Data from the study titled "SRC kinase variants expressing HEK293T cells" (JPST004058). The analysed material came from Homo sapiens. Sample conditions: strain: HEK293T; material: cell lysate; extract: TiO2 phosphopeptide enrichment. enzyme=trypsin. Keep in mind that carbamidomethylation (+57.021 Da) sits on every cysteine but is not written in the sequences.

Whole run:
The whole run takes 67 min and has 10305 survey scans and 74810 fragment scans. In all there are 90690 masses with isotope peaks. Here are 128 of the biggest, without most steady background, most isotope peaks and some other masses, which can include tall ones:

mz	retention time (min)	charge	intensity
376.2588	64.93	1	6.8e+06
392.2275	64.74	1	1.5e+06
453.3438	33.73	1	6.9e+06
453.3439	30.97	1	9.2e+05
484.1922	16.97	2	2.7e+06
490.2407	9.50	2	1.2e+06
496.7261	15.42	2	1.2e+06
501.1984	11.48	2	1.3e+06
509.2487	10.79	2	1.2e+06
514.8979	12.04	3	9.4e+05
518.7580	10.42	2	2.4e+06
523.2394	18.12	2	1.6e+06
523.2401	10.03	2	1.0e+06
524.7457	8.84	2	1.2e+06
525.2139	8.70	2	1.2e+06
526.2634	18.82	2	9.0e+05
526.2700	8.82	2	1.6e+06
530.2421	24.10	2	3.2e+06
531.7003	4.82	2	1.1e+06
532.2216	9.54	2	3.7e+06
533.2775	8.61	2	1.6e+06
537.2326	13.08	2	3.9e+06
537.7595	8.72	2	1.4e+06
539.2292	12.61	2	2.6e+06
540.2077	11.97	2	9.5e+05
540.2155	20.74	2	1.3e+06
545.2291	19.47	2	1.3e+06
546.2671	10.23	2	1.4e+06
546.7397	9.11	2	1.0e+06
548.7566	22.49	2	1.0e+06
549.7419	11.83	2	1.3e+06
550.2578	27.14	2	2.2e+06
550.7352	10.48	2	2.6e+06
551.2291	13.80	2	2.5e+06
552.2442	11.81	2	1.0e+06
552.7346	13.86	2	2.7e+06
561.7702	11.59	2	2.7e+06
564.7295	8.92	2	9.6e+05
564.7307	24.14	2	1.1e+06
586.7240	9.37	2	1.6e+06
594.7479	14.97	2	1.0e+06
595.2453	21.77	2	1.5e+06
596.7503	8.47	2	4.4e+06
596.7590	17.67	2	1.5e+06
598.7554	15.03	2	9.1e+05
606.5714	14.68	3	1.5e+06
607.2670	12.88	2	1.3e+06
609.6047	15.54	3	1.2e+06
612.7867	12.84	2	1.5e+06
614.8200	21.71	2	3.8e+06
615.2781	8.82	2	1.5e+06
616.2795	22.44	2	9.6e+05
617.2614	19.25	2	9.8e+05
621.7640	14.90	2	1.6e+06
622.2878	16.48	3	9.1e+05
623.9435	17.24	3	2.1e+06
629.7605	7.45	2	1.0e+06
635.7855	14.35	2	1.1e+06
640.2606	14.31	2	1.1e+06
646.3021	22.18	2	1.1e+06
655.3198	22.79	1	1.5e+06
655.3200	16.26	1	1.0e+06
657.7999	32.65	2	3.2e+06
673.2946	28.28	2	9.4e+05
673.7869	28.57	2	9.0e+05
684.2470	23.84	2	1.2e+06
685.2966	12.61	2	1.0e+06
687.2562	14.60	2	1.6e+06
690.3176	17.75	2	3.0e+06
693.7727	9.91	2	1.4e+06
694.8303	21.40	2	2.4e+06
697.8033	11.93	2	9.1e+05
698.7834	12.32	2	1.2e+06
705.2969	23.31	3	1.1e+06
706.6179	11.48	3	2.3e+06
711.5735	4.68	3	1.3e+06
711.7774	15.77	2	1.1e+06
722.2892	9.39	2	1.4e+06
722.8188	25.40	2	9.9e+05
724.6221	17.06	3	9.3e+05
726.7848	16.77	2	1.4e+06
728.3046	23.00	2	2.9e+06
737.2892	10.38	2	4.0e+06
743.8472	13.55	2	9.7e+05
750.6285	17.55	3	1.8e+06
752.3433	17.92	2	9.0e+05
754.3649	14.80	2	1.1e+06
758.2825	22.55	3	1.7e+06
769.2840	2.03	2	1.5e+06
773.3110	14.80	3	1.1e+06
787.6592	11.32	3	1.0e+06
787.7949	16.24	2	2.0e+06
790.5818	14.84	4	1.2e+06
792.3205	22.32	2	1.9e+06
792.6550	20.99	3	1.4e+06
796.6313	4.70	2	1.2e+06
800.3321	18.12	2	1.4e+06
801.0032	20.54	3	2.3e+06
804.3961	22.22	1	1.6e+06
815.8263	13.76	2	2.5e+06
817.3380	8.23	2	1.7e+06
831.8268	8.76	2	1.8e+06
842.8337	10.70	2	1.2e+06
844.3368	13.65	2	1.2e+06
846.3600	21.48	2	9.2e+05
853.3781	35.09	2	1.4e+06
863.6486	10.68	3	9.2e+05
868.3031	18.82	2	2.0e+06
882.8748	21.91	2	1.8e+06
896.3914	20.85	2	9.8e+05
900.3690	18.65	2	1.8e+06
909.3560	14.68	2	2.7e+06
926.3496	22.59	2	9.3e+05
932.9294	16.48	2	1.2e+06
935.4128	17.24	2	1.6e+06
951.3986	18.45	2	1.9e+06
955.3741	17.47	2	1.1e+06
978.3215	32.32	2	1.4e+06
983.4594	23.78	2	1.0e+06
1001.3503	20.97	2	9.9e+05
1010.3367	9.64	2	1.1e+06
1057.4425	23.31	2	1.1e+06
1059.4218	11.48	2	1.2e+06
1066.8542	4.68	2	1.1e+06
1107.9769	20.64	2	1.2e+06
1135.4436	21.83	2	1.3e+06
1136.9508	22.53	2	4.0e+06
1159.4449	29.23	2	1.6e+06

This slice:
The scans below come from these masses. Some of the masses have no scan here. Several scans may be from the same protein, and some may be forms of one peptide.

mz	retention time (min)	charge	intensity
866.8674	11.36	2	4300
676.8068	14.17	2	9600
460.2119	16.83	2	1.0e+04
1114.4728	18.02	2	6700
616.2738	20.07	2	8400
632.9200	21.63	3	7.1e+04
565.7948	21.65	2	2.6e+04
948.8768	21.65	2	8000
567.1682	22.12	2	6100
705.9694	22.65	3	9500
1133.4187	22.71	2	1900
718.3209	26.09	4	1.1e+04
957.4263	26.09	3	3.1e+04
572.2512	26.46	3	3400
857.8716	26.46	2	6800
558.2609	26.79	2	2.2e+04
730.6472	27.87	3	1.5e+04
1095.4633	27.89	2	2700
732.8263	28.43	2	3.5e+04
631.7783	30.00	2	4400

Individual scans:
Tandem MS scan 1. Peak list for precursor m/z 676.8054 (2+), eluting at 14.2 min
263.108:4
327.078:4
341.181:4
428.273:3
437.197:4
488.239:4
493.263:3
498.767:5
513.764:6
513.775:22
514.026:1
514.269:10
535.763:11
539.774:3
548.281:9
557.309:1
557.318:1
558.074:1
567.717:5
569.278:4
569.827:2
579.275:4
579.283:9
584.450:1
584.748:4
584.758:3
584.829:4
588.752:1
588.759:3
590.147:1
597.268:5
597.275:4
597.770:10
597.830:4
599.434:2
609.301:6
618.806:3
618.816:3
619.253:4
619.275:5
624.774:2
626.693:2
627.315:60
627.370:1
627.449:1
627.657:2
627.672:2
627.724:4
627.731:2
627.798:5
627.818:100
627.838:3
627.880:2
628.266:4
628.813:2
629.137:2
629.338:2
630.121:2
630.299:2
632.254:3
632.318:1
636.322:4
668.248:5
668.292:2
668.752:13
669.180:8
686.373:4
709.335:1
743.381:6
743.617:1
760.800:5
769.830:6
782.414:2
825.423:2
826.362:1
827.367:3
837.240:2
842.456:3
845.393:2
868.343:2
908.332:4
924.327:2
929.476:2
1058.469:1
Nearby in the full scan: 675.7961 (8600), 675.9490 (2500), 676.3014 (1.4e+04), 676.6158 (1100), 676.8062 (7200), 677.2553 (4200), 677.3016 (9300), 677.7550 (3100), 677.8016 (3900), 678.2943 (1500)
Suggested sequence: no reliable match

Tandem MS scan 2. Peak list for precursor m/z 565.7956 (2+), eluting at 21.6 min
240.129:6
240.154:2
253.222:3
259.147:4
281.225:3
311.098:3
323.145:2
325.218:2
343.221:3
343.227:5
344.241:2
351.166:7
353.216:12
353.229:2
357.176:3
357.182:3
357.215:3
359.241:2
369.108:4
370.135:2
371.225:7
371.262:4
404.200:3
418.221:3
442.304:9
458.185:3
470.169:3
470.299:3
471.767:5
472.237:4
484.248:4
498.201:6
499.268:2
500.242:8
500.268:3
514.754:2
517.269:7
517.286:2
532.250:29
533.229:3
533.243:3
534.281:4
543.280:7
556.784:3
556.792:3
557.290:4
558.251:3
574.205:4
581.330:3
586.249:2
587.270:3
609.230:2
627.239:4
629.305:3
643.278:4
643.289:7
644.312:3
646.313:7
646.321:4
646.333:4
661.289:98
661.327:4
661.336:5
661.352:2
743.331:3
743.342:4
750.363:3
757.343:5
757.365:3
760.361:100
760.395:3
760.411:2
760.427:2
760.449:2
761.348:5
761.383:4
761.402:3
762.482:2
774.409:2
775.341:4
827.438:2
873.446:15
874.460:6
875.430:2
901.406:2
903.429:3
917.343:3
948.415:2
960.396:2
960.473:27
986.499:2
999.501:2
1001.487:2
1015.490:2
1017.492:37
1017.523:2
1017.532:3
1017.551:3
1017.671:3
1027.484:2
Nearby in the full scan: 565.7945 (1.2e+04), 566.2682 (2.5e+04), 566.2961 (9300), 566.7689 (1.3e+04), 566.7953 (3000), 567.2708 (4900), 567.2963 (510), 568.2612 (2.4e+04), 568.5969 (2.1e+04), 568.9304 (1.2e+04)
Suggested sequence: LGSLVENNER - firm
Source protein: Eukaryotic translation initiation factor 3 subunit C-like protein (EIF3CL, B5ME19) (or a close relative)
Assigned peaks:
y6 760.361
y5 661.289
y9 1017.492
y4 532.250
y8 960.473
y7 873.446
b4-H2O 353.216
a5 442.304
y9-H2O^2 500.242
b4 371.225
prec-NH3^2 557.290
y5-H2O 643.278
prec-H2O^2 556.792
internal GSLV 357.215
b6-H2O 581.330
b5 470.299
y6-NH3 743.331
b8 827.438
y9-H2O 999.501

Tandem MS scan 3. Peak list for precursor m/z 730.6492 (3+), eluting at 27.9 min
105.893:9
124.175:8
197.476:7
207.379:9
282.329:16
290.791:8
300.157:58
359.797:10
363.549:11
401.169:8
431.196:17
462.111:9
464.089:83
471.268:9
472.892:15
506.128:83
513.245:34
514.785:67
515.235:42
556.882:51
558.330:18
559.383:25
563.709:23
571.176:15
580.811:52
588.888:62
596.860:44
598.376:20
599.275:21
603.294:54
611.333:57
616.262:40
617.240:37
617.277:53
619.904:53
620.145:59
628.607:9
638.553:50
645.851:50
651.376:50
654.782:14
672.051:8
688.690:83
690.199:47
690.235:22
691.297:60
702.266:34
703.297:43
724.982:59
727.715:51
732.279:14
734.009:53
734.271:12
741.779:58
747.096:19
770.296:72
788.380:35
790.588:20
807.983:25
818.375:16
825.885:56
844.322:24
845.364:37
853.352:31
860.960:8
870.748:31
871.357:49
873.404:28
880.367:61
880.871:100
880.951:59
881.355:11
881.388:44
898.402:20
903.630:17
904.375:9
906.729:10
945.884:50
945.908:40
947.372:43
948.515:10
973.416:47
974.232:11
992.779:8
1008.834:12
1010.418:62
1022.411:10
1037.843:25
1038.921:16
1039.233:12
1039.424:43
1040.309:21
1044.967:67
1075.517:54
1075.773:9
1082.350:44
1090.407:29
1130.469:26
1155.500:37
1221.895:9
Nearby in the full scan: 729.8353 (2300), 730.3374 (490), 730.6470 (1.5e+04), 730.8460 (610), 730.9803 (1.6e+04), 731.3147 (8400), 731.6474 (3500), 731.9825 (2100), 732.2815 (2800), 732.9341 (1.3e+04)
Suggested sequence: LGEMWNNTAADDKQPY(ph)EK - good
Source protein: High mobility group protein B1 (HMGB1, P09429)
Assigned peaks:
y14^2 M+1 880.871
y16^2 1010.418
y14^2 880.367
prec-NH3^3 724.982
b3 300.157
b5 617.277
y15^2 945.884
y14-H2O^2 871.357
b7 845.364
b5-H2O 599.275
b4 431.196
y17^2 1038.921
b17^2 1022.411

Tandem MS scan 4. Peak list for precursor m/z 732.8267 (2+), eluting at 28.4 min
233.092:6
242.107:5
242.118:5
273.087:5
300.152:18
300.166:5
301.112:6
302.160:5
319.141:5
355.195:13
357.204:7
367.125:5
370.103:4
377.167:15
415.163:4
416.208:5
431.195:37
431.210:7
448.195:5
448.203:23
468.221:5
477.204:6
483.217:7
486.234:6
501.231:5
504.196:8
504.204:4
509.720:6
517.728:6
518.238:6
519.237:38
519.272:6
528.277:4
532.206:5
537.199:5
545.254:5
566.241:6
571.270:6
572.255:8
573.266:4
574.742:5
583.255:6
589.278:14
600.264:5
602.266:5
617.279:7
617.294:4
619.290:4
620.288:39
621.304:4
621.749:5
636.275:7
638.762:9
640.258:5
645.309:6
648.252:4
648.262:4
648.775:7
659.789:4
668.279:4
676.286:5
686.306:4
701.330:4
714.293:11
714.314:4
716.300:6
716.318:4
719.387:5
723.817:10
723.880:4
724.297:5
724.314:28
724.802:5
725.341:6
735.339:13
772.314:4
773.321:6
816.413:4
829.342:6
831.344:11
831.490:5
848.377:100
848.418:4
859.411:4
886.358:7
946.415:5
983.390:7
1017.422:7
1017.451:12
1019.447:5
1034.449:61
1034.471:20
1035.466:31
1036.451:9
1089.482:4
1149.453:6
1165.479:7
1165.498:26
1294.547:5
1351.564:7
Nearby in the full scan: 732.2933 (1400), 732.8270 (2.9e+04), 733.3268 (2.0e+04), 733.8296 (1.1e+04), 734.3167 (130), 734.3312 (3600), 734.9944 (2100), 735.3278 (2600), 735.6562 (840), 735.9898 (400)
Compared with scan 3, the neutral mass is about 725.29 Da lighter. Recurring here: scan 3's b3, b4 and b5. Moved by the same mass, divided by the ion's charge: scan 3's y14^2 to 517.728 (y9^2 here), y15^2 to 583.255 (y10^2 here), y17^2 to 676.286 (y12^2 here).
Suggested sequence: LGEMWNNTAADDK - firm
Source protein: High mobility group protein B1 (HMGB1, P09429) (or a close relative)
Assigned peaks:
y8 848.377
y9 1034.449
y6 620.288
y5 519.237
b4 431.195
prec-NH3^2 724.314
y10 1165.498
y4 448.203
b3 300.152
y3 377.167
a5 589.278
b9 1017.451
y8-NH3 831.344
b6-NH3 714.293
prec-H2O^2 723.817
y11-H2O^2 638.762
internal GEMW 504.196
y12 1351.564
y9-NH3 1017.422
b5 617.279
y10^2 583.255
y9^2 517.728
b8 946.415
y12^2 676.286
y10-NH3^2 574.742
y11 1294.547
y5-H2O 501.231
y7-H2O 716.318

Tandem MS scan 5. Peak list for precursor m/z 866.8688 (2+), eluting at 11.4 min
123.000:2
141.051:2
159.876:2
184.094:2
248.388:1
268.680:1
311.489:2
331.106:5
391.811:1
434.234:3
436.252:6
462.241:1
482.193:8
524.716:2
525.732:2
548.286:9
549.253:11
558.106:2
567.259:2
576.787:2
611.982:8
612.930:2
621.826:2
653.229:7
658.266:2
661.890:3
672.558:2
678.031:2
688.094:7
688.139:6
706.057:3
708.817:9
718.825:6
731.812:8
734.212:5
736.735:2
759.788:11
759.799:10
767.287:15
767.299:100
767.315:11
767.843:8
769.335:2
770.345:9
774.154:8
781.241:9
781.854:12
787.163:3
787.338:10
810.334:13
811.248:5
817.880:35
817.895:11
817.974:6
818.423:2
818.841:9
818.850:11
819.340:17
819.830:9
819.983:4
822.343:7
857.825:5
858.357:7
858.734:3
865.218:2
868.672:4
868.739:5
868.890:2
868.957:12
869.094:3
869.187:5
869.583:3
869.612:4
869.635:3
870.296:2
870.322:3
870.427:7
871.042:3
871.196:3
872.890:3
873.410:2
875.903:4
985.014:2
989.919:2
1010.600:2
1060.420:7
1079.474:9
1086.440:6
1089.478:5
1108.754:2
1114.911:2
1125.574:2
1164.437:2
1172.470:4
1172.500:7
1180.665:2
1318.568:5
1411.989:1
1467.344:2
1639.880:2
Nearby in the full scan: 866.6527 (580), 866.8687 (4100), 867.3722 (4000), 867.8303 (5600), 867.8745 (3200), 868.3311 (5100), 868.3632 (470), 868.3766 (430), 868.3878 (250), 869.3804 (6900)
Suggested sequence: AKPPS(ph)SSSTCTDSATR - fair; AKPPSSSS(ph)TCTDSATR - speculative
The fragments leave the site open.
Source protein: Dysbindin (DTNBP1, Q96EV8), if the peptide is right
Assigned peaks, assuming the first:
y14^2 767.299
prec-H3PO4^2 817.880
y7 810.334
y5 549.253
prec-NH3^2 858.357
b8 822.343
y11 1172.470
y4 434.234

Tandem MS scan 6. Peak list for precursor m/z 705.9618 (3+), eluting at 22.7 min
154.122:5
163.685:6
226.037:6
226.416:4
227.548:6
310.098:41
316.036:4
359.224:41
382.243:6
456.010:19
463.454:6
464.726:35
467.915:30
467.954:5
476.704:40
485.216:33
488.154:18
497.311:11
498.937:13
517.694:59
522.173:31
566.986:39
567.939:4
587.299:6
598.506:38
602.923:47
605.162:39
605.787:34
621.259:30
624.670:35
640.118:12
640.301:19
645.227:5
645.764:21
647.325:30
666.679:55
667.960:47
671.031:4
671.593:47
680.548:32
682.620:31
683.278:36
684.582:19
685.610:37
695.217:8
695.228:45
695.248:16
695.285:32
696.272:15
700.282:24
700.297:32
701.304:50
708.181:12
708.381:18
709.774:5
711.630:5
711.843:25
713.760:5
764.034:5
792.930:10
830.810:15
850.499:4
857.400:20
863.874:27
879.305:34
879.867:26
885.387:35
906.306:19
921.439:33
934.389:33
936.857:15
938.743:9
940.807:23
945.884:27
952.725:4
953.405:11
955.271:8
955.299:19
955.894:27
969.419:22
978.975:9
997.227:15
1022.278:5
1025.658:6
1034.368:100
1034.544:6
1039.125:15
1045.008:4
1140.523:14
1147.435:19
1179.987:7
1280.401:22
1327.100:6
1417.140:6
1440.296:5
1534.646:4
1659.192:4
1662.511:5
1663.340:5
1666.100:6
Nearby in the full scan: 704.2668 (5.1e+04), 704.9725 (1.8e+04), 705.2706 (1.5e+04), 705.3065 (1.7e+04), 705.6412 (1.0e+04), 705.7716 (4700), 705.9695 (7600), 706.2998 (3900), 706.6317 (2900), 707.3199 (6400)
Suggested sequence: AHAY(ph)GDPNAGLNSQLHY(ph)K - good
Source protein: Transcription factor 20 (TCF20, Q9UGU0)
Assigned peaks:
b10 1034.368
b10^2 517.694
y7-NH3^2 476.704
y10^2 605.787
y7^2 485.216
y16-NH3^2 945.884
b16^2 863.874
prec-NH3^3 700.282
y7 969.419
b8 906.306
b11 1147.435
b6 695.217

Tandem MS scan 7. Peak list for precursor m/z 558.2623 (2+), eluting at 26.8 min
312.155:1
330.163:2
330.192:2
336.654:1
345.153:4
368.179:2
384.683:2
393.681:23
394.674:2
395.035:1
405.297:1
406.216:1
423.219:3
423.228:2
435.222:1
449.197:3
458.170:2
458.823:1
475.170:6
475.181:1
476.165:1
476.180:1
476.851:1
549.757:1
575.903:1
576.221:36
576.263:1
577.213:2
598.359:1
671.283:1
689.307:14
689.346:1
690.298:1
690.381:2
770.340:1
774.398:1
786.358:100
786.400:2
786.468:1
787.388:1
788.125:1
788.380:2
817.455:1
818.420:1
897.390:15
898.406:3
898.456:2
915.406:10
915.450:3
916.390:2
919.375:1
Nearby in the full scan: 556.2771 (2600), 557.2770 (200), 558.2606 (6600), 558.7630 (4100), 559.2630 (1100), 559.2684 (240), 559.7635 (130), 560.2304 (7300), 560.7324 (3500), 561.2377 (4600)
Suggested sequence: SIEPLTY(ph)GR - firm
Source protein: Activating signal cointegrator 1 complex subunit 3 (ASCC3, Q8N3C0)
Assigned peaks:
y6 786.358
y4 576.221
y6^2 393.681
y7-H2O 897.390
y5 689.307
y7 915.406
y3 475.170
y5^2 345.153
y7-H2O^2 449.197
b3 330.163
y6-H2O^2 384.683
internal LTY(ph) 458.170
y5-H2O 671.283
prec-NH3^2 549.757
b3-H2O 312.155

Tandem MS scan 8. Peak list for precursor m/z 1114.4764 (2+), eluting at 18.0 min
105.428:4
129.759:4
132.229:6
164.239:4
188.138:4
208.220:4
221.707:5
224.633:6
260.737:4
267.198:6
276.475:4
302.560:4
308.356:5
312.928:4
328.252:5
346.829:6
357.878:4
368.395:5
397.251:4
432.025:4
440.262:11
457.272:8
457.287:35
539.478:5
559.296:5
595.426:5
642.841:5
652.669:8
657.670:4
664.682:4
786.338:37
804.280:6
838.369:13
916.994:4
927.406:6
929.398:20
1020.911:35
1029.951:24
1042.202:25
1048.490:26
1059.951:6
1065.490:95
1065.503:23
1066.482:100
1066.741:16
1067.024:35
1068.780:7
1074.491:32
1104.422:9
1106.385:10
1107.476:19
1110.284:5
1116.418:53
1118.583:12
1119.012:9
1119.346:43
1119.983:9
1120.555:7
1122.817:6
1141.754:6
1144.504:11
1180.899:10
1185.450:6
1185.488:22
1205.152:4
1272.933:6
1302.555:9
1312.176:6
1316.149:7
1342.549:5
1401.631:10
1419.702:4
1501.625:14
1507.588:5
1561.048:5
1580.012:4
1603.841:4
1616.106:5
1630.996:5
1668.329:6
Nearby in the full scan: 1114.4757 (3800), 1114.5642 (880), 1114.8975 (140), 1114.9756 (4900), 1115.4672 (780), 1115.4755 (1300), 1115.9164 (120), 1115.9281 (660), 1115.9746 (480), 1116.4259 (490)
Suggested sequence: AVAEEDNGSIGEETDSS(ph)PGRK - fair; AVAEEDNGSIGEETDS(ph)SPGRK - speculative; AVAEEDNGSIGEET(ph)DSSPGRK - speculative
The fragments leave the site open.
Source protein: Stromal interaction molecule 1 (STIM1, Q13586)
Assigned peaks, assuming the first:
prec-H3PO4^2 1065.490
b8 786.338
y4 457.287
y19-NH3^2 1020.911
y20-H3PO4^2 1029.951
y10 1185.488
y11-H3PO4 1144.504
y4-NH3 440.262
y8 927.406

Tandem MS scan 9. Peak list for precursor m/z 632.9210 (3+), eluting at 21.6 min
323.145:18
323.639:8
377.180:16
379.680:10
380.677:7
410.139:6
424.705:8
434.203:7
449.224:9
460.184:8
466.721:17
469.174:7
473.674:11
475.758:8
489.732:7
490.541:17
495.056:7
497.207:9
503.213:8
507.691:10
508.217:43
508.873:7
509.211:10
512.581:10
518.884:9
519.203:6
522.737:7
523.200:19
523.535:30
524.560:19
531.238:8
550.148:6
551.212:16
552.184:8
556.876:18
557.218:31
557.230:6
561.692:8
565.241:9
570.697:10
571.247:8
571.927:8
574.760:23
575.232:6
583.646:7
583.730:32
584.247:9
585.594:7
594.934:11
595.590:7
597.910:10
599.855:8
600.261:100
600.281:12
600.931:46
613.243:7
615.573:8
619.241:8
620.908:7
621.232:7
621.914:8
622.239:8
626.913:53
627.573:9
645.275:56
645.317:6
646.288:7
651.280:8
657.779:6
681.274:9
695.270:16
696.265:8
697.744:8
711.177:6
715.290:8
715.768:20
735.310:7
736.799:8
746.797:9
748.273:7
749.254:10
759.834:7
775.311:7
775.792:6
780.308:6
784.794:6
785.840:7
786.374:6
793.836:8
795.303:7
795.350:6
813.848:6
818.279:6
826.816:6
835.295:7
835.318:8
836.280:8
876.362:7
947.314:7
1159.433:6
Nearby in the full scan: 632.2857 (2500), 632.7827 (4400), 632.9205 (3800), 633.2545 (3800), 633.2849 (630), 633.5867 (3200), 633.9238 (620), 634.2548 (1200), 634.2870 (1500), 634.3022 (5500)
Suggested sequence: DLTHS(ph)DSESSLHMSDR - firm
Source protein: Stromal interaction molecule 1 (STIM1, Q13586)
Assigned peaks:
prec-H3PO4^3 600.261
y5 645.275
prec-H2O^3 626.913
y4 508.217
y13^3 M+1 523.535
y10^2 574.760
y12^2 715.768
y13^3 523.200
y5^2 323.145
y8^2 466.721
y3 377.180
b12^2 695.270
y6^2 379.680
b6 749.254
y9^2 531.238
b6-H3PO4 651.280
b7 836.280
y13-H3PO4^2 735.310
b12-H3PO4^2 646.288
b14-H2O^2 795.303
b8-H2O 947.314
y14-H3PO4^2 785.840
y13-NH3^2 775.792
b7-H2O 818.279

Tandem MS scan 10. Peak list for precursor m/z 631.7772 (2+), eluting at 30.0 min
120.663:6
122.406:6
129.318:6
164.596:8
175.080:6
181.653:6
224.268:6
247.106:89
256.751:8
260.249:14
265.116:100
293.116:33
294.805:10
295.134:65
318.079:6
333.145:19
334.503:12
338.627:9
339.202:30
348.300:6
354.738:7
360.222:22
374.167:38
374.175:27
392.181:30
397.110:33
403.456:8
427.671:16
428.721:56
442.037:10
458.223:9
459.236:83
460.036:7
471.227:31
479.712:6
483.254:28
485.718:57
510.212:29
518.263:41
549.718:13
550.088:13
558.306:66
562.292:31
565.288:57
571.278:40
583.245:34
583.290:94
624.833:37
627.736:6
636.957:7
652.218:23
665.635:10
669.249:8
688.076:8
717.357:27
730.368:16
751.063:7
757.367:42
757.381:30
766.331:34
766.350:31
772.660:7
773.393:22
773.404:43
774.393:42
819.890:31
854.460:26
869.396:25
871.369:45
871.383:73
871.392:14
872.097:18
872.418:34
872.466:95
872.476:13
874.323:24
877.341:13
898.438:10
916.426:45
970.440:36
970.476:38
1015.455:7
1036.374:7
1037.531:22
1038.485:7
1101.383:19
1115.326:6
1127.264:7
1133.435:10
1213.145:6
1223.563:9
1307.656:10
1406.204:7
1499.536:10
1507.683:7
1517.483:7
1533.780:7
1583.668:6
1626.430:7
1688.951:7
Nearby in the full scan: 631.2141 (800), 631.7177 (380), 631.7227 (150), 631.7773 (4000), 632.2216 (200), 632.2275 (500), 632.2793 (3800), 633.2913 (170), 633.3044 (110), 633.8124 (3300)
Suggested sequence: EYVSQVS(ph)WGK - good
Source protein: Coiled-coil domain-containing protein 8 (CCDC8, Q9H0W5)
Assigned peaks:
a2 265.116
y8-H3PO4 872.466
y4-H3PO4 459.236
y5-H3PO4 558.306
y8^2 485.718
y7 871.369
y9-H3PO4^2 518.263
b3-H2O 374.167
y8 970.440
y6-H2O 766.331
b2 293.116
b3 392.181
y7-H3PO4 773.393
y7-NH3^2 427.671

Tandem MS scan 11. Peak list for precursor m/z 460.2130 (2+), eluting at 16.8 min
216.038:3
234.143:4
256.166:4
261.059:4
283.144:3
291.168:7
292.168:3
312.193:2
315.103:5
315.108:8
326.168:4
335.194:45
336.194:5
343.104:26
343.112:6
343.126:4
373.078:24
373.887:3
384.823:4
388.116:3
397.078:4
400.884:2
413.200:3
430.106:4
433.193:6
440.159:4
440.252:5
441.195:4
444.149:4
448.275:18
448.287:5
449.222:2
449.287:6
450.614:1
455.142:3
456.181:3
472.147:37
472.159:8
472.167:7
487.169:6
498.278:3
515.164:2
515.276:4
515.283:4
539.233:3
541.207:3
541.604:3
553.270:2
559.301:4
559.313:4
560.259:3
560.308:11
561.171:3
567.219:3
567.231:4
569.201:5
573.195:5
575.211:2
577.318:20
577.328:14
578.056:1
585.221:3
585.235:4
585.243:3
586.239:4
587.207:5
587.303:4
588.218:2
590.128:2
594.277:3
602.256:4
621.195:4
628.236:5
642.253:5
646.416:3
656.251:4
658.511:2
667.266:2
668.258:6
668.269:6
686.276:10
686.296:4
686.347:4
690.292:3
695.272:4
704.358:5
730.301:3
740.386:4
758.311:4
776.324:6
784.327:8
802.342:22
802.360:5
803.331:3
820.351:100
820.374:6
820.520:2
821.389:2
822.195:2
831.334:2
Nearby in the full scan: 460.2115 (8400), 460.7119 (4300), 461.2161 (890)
Suggested sequence: VY(ph)ELTSK - firm
Source protein: Microprocessor complex subunit DGCR8 (DGCR8, Q8WYQ5)
Assigned peaks:
y6 820.351
y3 335.194
b3 472.147
b2 343.104
internal Y(ph)E 373.078
y6-H2O 802.342
y5 577.318
y4 448.275
b5 686.276
a2 315.108
b5-H2O 668.269
internal Y(ph)ELT 587.207
y5-H2O 559.313
y2 234.143
b4 585.235
a3 444.149
b4-H2O 567.219
y6-NH3 803.331

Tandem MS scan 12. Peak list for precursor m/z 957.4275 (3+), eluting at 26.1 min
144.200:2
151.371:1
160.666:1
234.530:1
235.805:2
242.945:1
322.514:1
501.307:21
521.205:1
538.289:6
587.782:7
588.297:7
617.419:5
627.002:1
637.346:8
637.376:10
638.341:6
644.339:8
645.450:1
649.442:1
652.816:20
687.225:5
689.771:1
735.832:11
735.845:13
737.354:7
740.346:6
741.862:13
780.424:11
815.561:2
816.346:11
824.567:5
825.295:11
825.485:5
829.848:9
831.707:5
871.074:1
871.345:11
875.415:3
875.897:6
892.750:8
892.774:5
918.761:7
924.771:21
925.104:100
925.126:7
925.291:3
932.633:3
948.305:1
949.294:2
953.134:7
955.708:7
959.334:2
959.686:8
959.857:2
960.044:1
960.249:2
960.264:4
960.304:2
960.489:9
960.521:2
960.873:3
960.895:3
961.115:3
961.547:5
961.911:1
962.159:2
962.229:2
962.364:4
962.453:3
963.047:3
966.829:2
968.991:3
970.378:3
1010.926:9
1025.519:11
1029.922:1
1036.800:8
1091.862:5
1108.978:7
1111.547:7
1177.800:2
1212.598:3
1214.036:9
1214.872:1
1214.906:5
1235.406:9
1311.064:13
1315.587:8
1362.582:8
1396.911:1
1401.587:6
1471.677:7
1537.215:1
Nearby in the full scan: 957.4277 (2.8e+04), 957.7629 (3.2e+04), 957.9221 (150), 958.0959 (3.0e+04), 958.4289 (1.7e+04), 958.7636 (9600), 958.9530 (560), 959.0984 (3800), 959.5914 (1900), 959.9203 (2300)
Suggested sequence: HIKEEPLS(ph)EEEPCTSTAIAS(ph)PEKK - good
Source protein: Nucleolar protein 58 (NOP58, Q9Y2X3)
Assigned peaks:
y4 501.307
prec-H3PO4^3 924.771
b13^2 829.848
b23^2 1362.582
y10 1111.547
y8-H3PO4 825.485
y11 1212.598

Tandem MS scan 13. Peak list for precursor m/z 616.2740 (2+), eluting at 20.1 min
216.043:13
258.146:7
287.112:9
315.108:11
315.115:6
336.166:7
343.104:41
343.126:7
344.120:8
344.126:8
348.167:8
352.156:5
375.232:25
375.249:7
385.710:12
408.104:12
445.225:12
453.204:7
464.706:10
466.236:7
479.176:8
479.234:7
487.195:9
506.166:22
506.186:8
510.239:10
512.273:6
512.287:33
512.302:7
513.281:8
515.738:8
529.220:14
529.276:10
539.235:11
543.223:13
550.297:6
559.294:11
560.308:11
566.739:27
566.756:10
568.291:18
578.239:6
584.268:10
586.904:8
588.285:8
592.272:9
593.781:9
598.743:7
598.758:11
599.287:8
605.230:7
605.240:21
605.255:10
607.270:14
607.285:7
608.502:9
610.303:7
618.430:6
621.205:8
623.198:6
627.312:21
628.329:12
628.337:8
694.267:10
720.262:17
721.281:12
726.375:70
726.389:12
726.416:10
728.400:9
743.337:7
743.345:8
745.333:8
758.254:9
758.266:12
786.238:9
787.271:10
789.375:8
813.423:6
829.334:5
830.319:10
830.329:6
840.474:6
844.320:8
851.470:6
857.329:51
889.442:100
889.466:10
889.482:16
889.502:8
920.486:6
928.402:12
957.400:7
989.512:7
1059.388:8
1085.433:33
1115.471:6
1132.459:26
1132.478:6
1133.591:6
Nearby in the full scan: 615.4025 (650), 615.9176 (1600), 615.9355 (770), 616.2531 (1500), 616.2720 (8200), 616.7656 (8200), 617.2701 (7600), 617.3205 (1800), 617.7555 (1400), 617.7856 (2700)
Suggested sequence: VY(ph)YVDHVEK - firm
Source protein: E3 ubiquitin-protein ligase Itchy homolog (ITCH, Q96J02)
Assigned peaks:
y7 889.442
y6 726.375
b6 857.329
b2 343.104
y4 512.287
b8 1085.433
y8^2 566.739
b3 506.166
b4 605.240
y5 627.312
b5 720.262
prec-H2O^2 607.270
b8^2 543.223
imm. Y(ph) 216.043
y7^2 445.225
a2 315.108
y2-H2O 258.146
y8 1132.478
a6 829.334

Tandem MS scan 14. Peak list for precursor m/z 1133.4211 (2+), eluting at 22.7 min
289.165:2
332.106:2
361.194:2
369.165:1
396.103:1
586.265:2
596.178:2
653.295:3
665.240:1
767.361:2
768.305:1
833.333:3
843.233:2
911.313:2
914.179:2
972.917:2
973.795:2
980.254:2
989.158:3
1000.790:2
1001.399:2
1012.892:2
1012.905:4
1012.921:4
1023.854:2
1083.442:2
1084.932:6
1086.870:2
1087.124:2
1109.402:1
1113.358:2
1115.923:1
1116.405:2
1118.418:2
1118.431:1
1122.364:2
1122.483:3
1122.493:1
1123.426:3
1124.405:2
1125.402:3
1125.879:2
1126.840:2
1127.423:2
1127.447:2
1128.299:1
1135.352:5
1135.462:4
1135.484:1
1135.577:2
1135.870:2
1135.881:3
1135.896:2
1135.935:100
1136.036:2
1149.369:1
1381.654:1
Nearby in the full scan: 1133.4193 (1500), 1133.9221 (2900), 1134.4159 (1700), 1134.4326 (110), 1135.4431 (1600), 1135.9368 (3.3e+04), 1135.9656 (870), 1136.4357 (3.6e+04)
Suggested sequence: S(ph)PMAESLDGGCSSSSEDQGER - good
Source protein: Transcription factor 20 (TCF20, Q9UGU0)
Assigned peaks:
prec-H2O^2 1124.405
y19^2 1001.399
b8 911.313
b5 596.178
y5-H2O 586.265
b3 396.103
b4-H3PO4 369.165

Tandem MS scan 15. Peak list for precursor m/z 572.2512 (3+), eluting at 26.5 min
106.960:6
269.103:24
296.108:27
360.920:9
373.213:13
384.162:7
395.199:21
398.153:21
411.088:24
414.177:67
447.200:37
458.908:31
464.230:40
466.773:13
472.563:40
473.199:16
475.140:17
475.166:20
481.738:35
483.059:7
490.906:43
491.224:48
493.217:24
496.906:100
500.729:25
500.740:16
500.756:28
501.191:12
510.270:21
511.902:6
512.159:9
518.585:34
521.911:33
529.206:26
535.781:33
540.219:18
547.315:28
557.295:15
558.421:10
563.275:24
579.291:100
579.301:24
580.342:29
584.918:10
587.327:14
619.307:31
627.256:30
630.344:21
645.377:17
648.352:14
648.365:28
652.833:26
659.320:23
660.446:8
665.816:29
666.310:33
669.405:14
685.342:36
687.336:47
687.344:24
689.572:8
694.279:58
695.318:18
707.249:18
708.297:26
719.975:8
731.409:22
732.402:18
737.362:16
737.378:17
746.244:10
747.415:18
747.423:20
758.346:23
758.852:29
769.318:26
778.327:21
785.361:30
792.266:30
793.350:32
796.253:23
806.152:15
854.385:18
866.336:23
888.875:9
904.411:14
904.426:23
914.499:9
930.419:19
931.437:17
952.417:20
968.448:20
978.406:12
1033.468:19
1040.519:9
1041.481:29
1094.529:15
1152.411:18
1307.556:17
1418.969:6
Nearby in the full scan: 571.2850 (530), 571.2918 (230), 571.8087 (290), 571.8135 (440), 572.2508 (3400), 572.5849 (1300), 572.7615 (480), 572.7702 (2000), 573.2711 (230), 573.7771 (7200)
Suggested sequence: ENS(ph)FSADHVTTAVEK - good
Source protein: Microtubule-associated protein 9 (MAP9, Q49MG5)
Assigned peaks:
y11^2 579.291
y13^3 491.224
y13-H3PO4^2 687.336
y10^2 535.781
y14^2 793.350
y5 547.315
y12^2 652.833
b3 411.088
y6-H2O 630.344
y7 747.423
y6 648.352

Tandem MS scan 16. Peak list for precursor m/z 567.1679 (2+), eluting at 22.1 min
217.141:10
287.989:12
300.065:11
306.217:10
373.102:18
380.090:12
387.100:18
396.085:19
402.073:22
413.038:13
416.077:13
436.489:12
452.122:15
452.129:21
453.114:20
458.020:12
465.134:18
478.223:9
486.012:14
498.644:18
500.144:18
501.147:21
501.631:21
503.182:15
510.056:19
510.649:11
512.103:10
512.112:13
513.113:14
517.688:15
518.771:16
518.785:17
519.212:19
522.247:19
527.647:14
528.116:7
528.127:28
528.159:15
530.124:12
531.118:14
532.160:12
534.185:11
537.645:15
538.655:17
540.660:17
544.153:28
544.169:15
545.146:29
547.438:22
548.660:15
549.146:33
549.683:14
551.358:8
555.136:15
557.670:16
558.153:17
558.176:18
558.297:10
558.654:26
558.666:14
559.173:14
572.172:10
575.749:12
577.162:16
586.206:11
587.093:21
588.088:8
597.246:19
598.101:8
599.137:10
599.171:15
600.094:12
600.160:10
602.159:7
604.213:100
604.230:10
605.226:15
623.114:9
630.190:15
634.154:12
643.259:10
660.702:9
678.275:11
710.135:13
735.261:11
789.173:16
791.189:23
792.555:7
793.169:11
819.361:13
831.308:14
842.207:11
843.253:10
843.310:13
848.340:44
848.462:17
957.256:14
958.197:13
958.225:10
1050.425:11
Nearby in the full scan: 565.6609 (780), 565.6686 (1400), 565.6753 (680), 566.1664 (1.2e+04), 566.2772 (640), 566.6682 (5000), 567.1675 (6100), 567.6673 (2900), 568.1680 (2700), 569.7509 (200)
Suggested sequence: unidentified

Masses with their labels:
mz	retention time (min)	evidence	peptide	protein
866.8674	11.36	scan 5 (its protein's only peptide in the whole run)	AKPPS(ph)SSSTCTDSATR (uncertain)	DTNBP1, if the peptide is right (rests on one peptide)
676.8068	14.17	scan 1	unassigned	-
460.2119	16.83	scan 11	VY(ph)ELTSK	DGCR8
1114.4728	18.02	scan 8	AVAEEDNGSIGEETDSS(ph)PGRK (site uncertain)	STIM1
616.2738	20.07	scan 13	VY(ph)YVDHVEK	ITCH
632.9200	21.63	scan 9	DLTHS(ph)DSESSLHMSDR	STIM1
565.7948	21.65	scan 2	LGSLVENNER	EIF3CL (or a close relative)
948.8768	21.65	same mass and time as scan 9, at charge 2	DLTHS(ph)DSESSLHMSDR	STIM1
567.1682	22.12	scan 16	unassigned	-
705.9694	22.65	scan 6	AHAY(ph)GDPNAGLNSQLHY(ph)K	TCF20
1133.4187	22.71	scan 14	S(ph)PMAESLDGGCSSSSEDQGER	TCF20
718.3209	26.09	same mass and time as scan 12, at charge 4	HIKEEPLS(ph)EEEPCTSTAIAS(ph)PEKK	NOP58
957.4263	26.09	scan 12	HIKEEPLS(ph)EEEPCTSTAIAS(ph)PEKK	NOP58
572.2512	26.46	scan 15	ENS(ph)FSADHVTTAVEK	MAP9
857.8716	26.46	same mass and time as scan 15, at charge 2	ENS(ph)FSADHVTTAVEK	MAP9
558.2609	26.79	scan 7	SIEPLTY(ph)GR	ASCC3
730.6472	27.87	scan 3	LGEMWNNTAADDKQPY(ph)EK	HMGB1
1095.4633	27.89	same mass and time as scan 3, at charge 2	LGEMWNNTAADDKQPY(ph)EK	HMGB1
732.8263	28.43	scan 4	LGEMWNNTAADDK	HMGB1 (or a close relative)
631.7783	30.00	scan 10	EYVSQVS(ph)WGK	CCDC8

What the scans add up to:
- Scans 3 and 4: 2 peptides of High mobility group protein B1 (HMGB1, P09429). These scans cover residues 129-146 of its 215 residues. 1 of the peptides could also come from a close relative.
- Scans 6 and 14: 2 peptides of Transcription factor 20 (TCF20, Q9UGU0). These scans cover residues 513-533 and 1069-1086 of its 1960 residues.
- Scans 8 and 9: 2 peptides of Stromal interaction molecule 1 (STIM1, Q13586). These scans cover residues 515-530 and 652-672 of its 685 residues.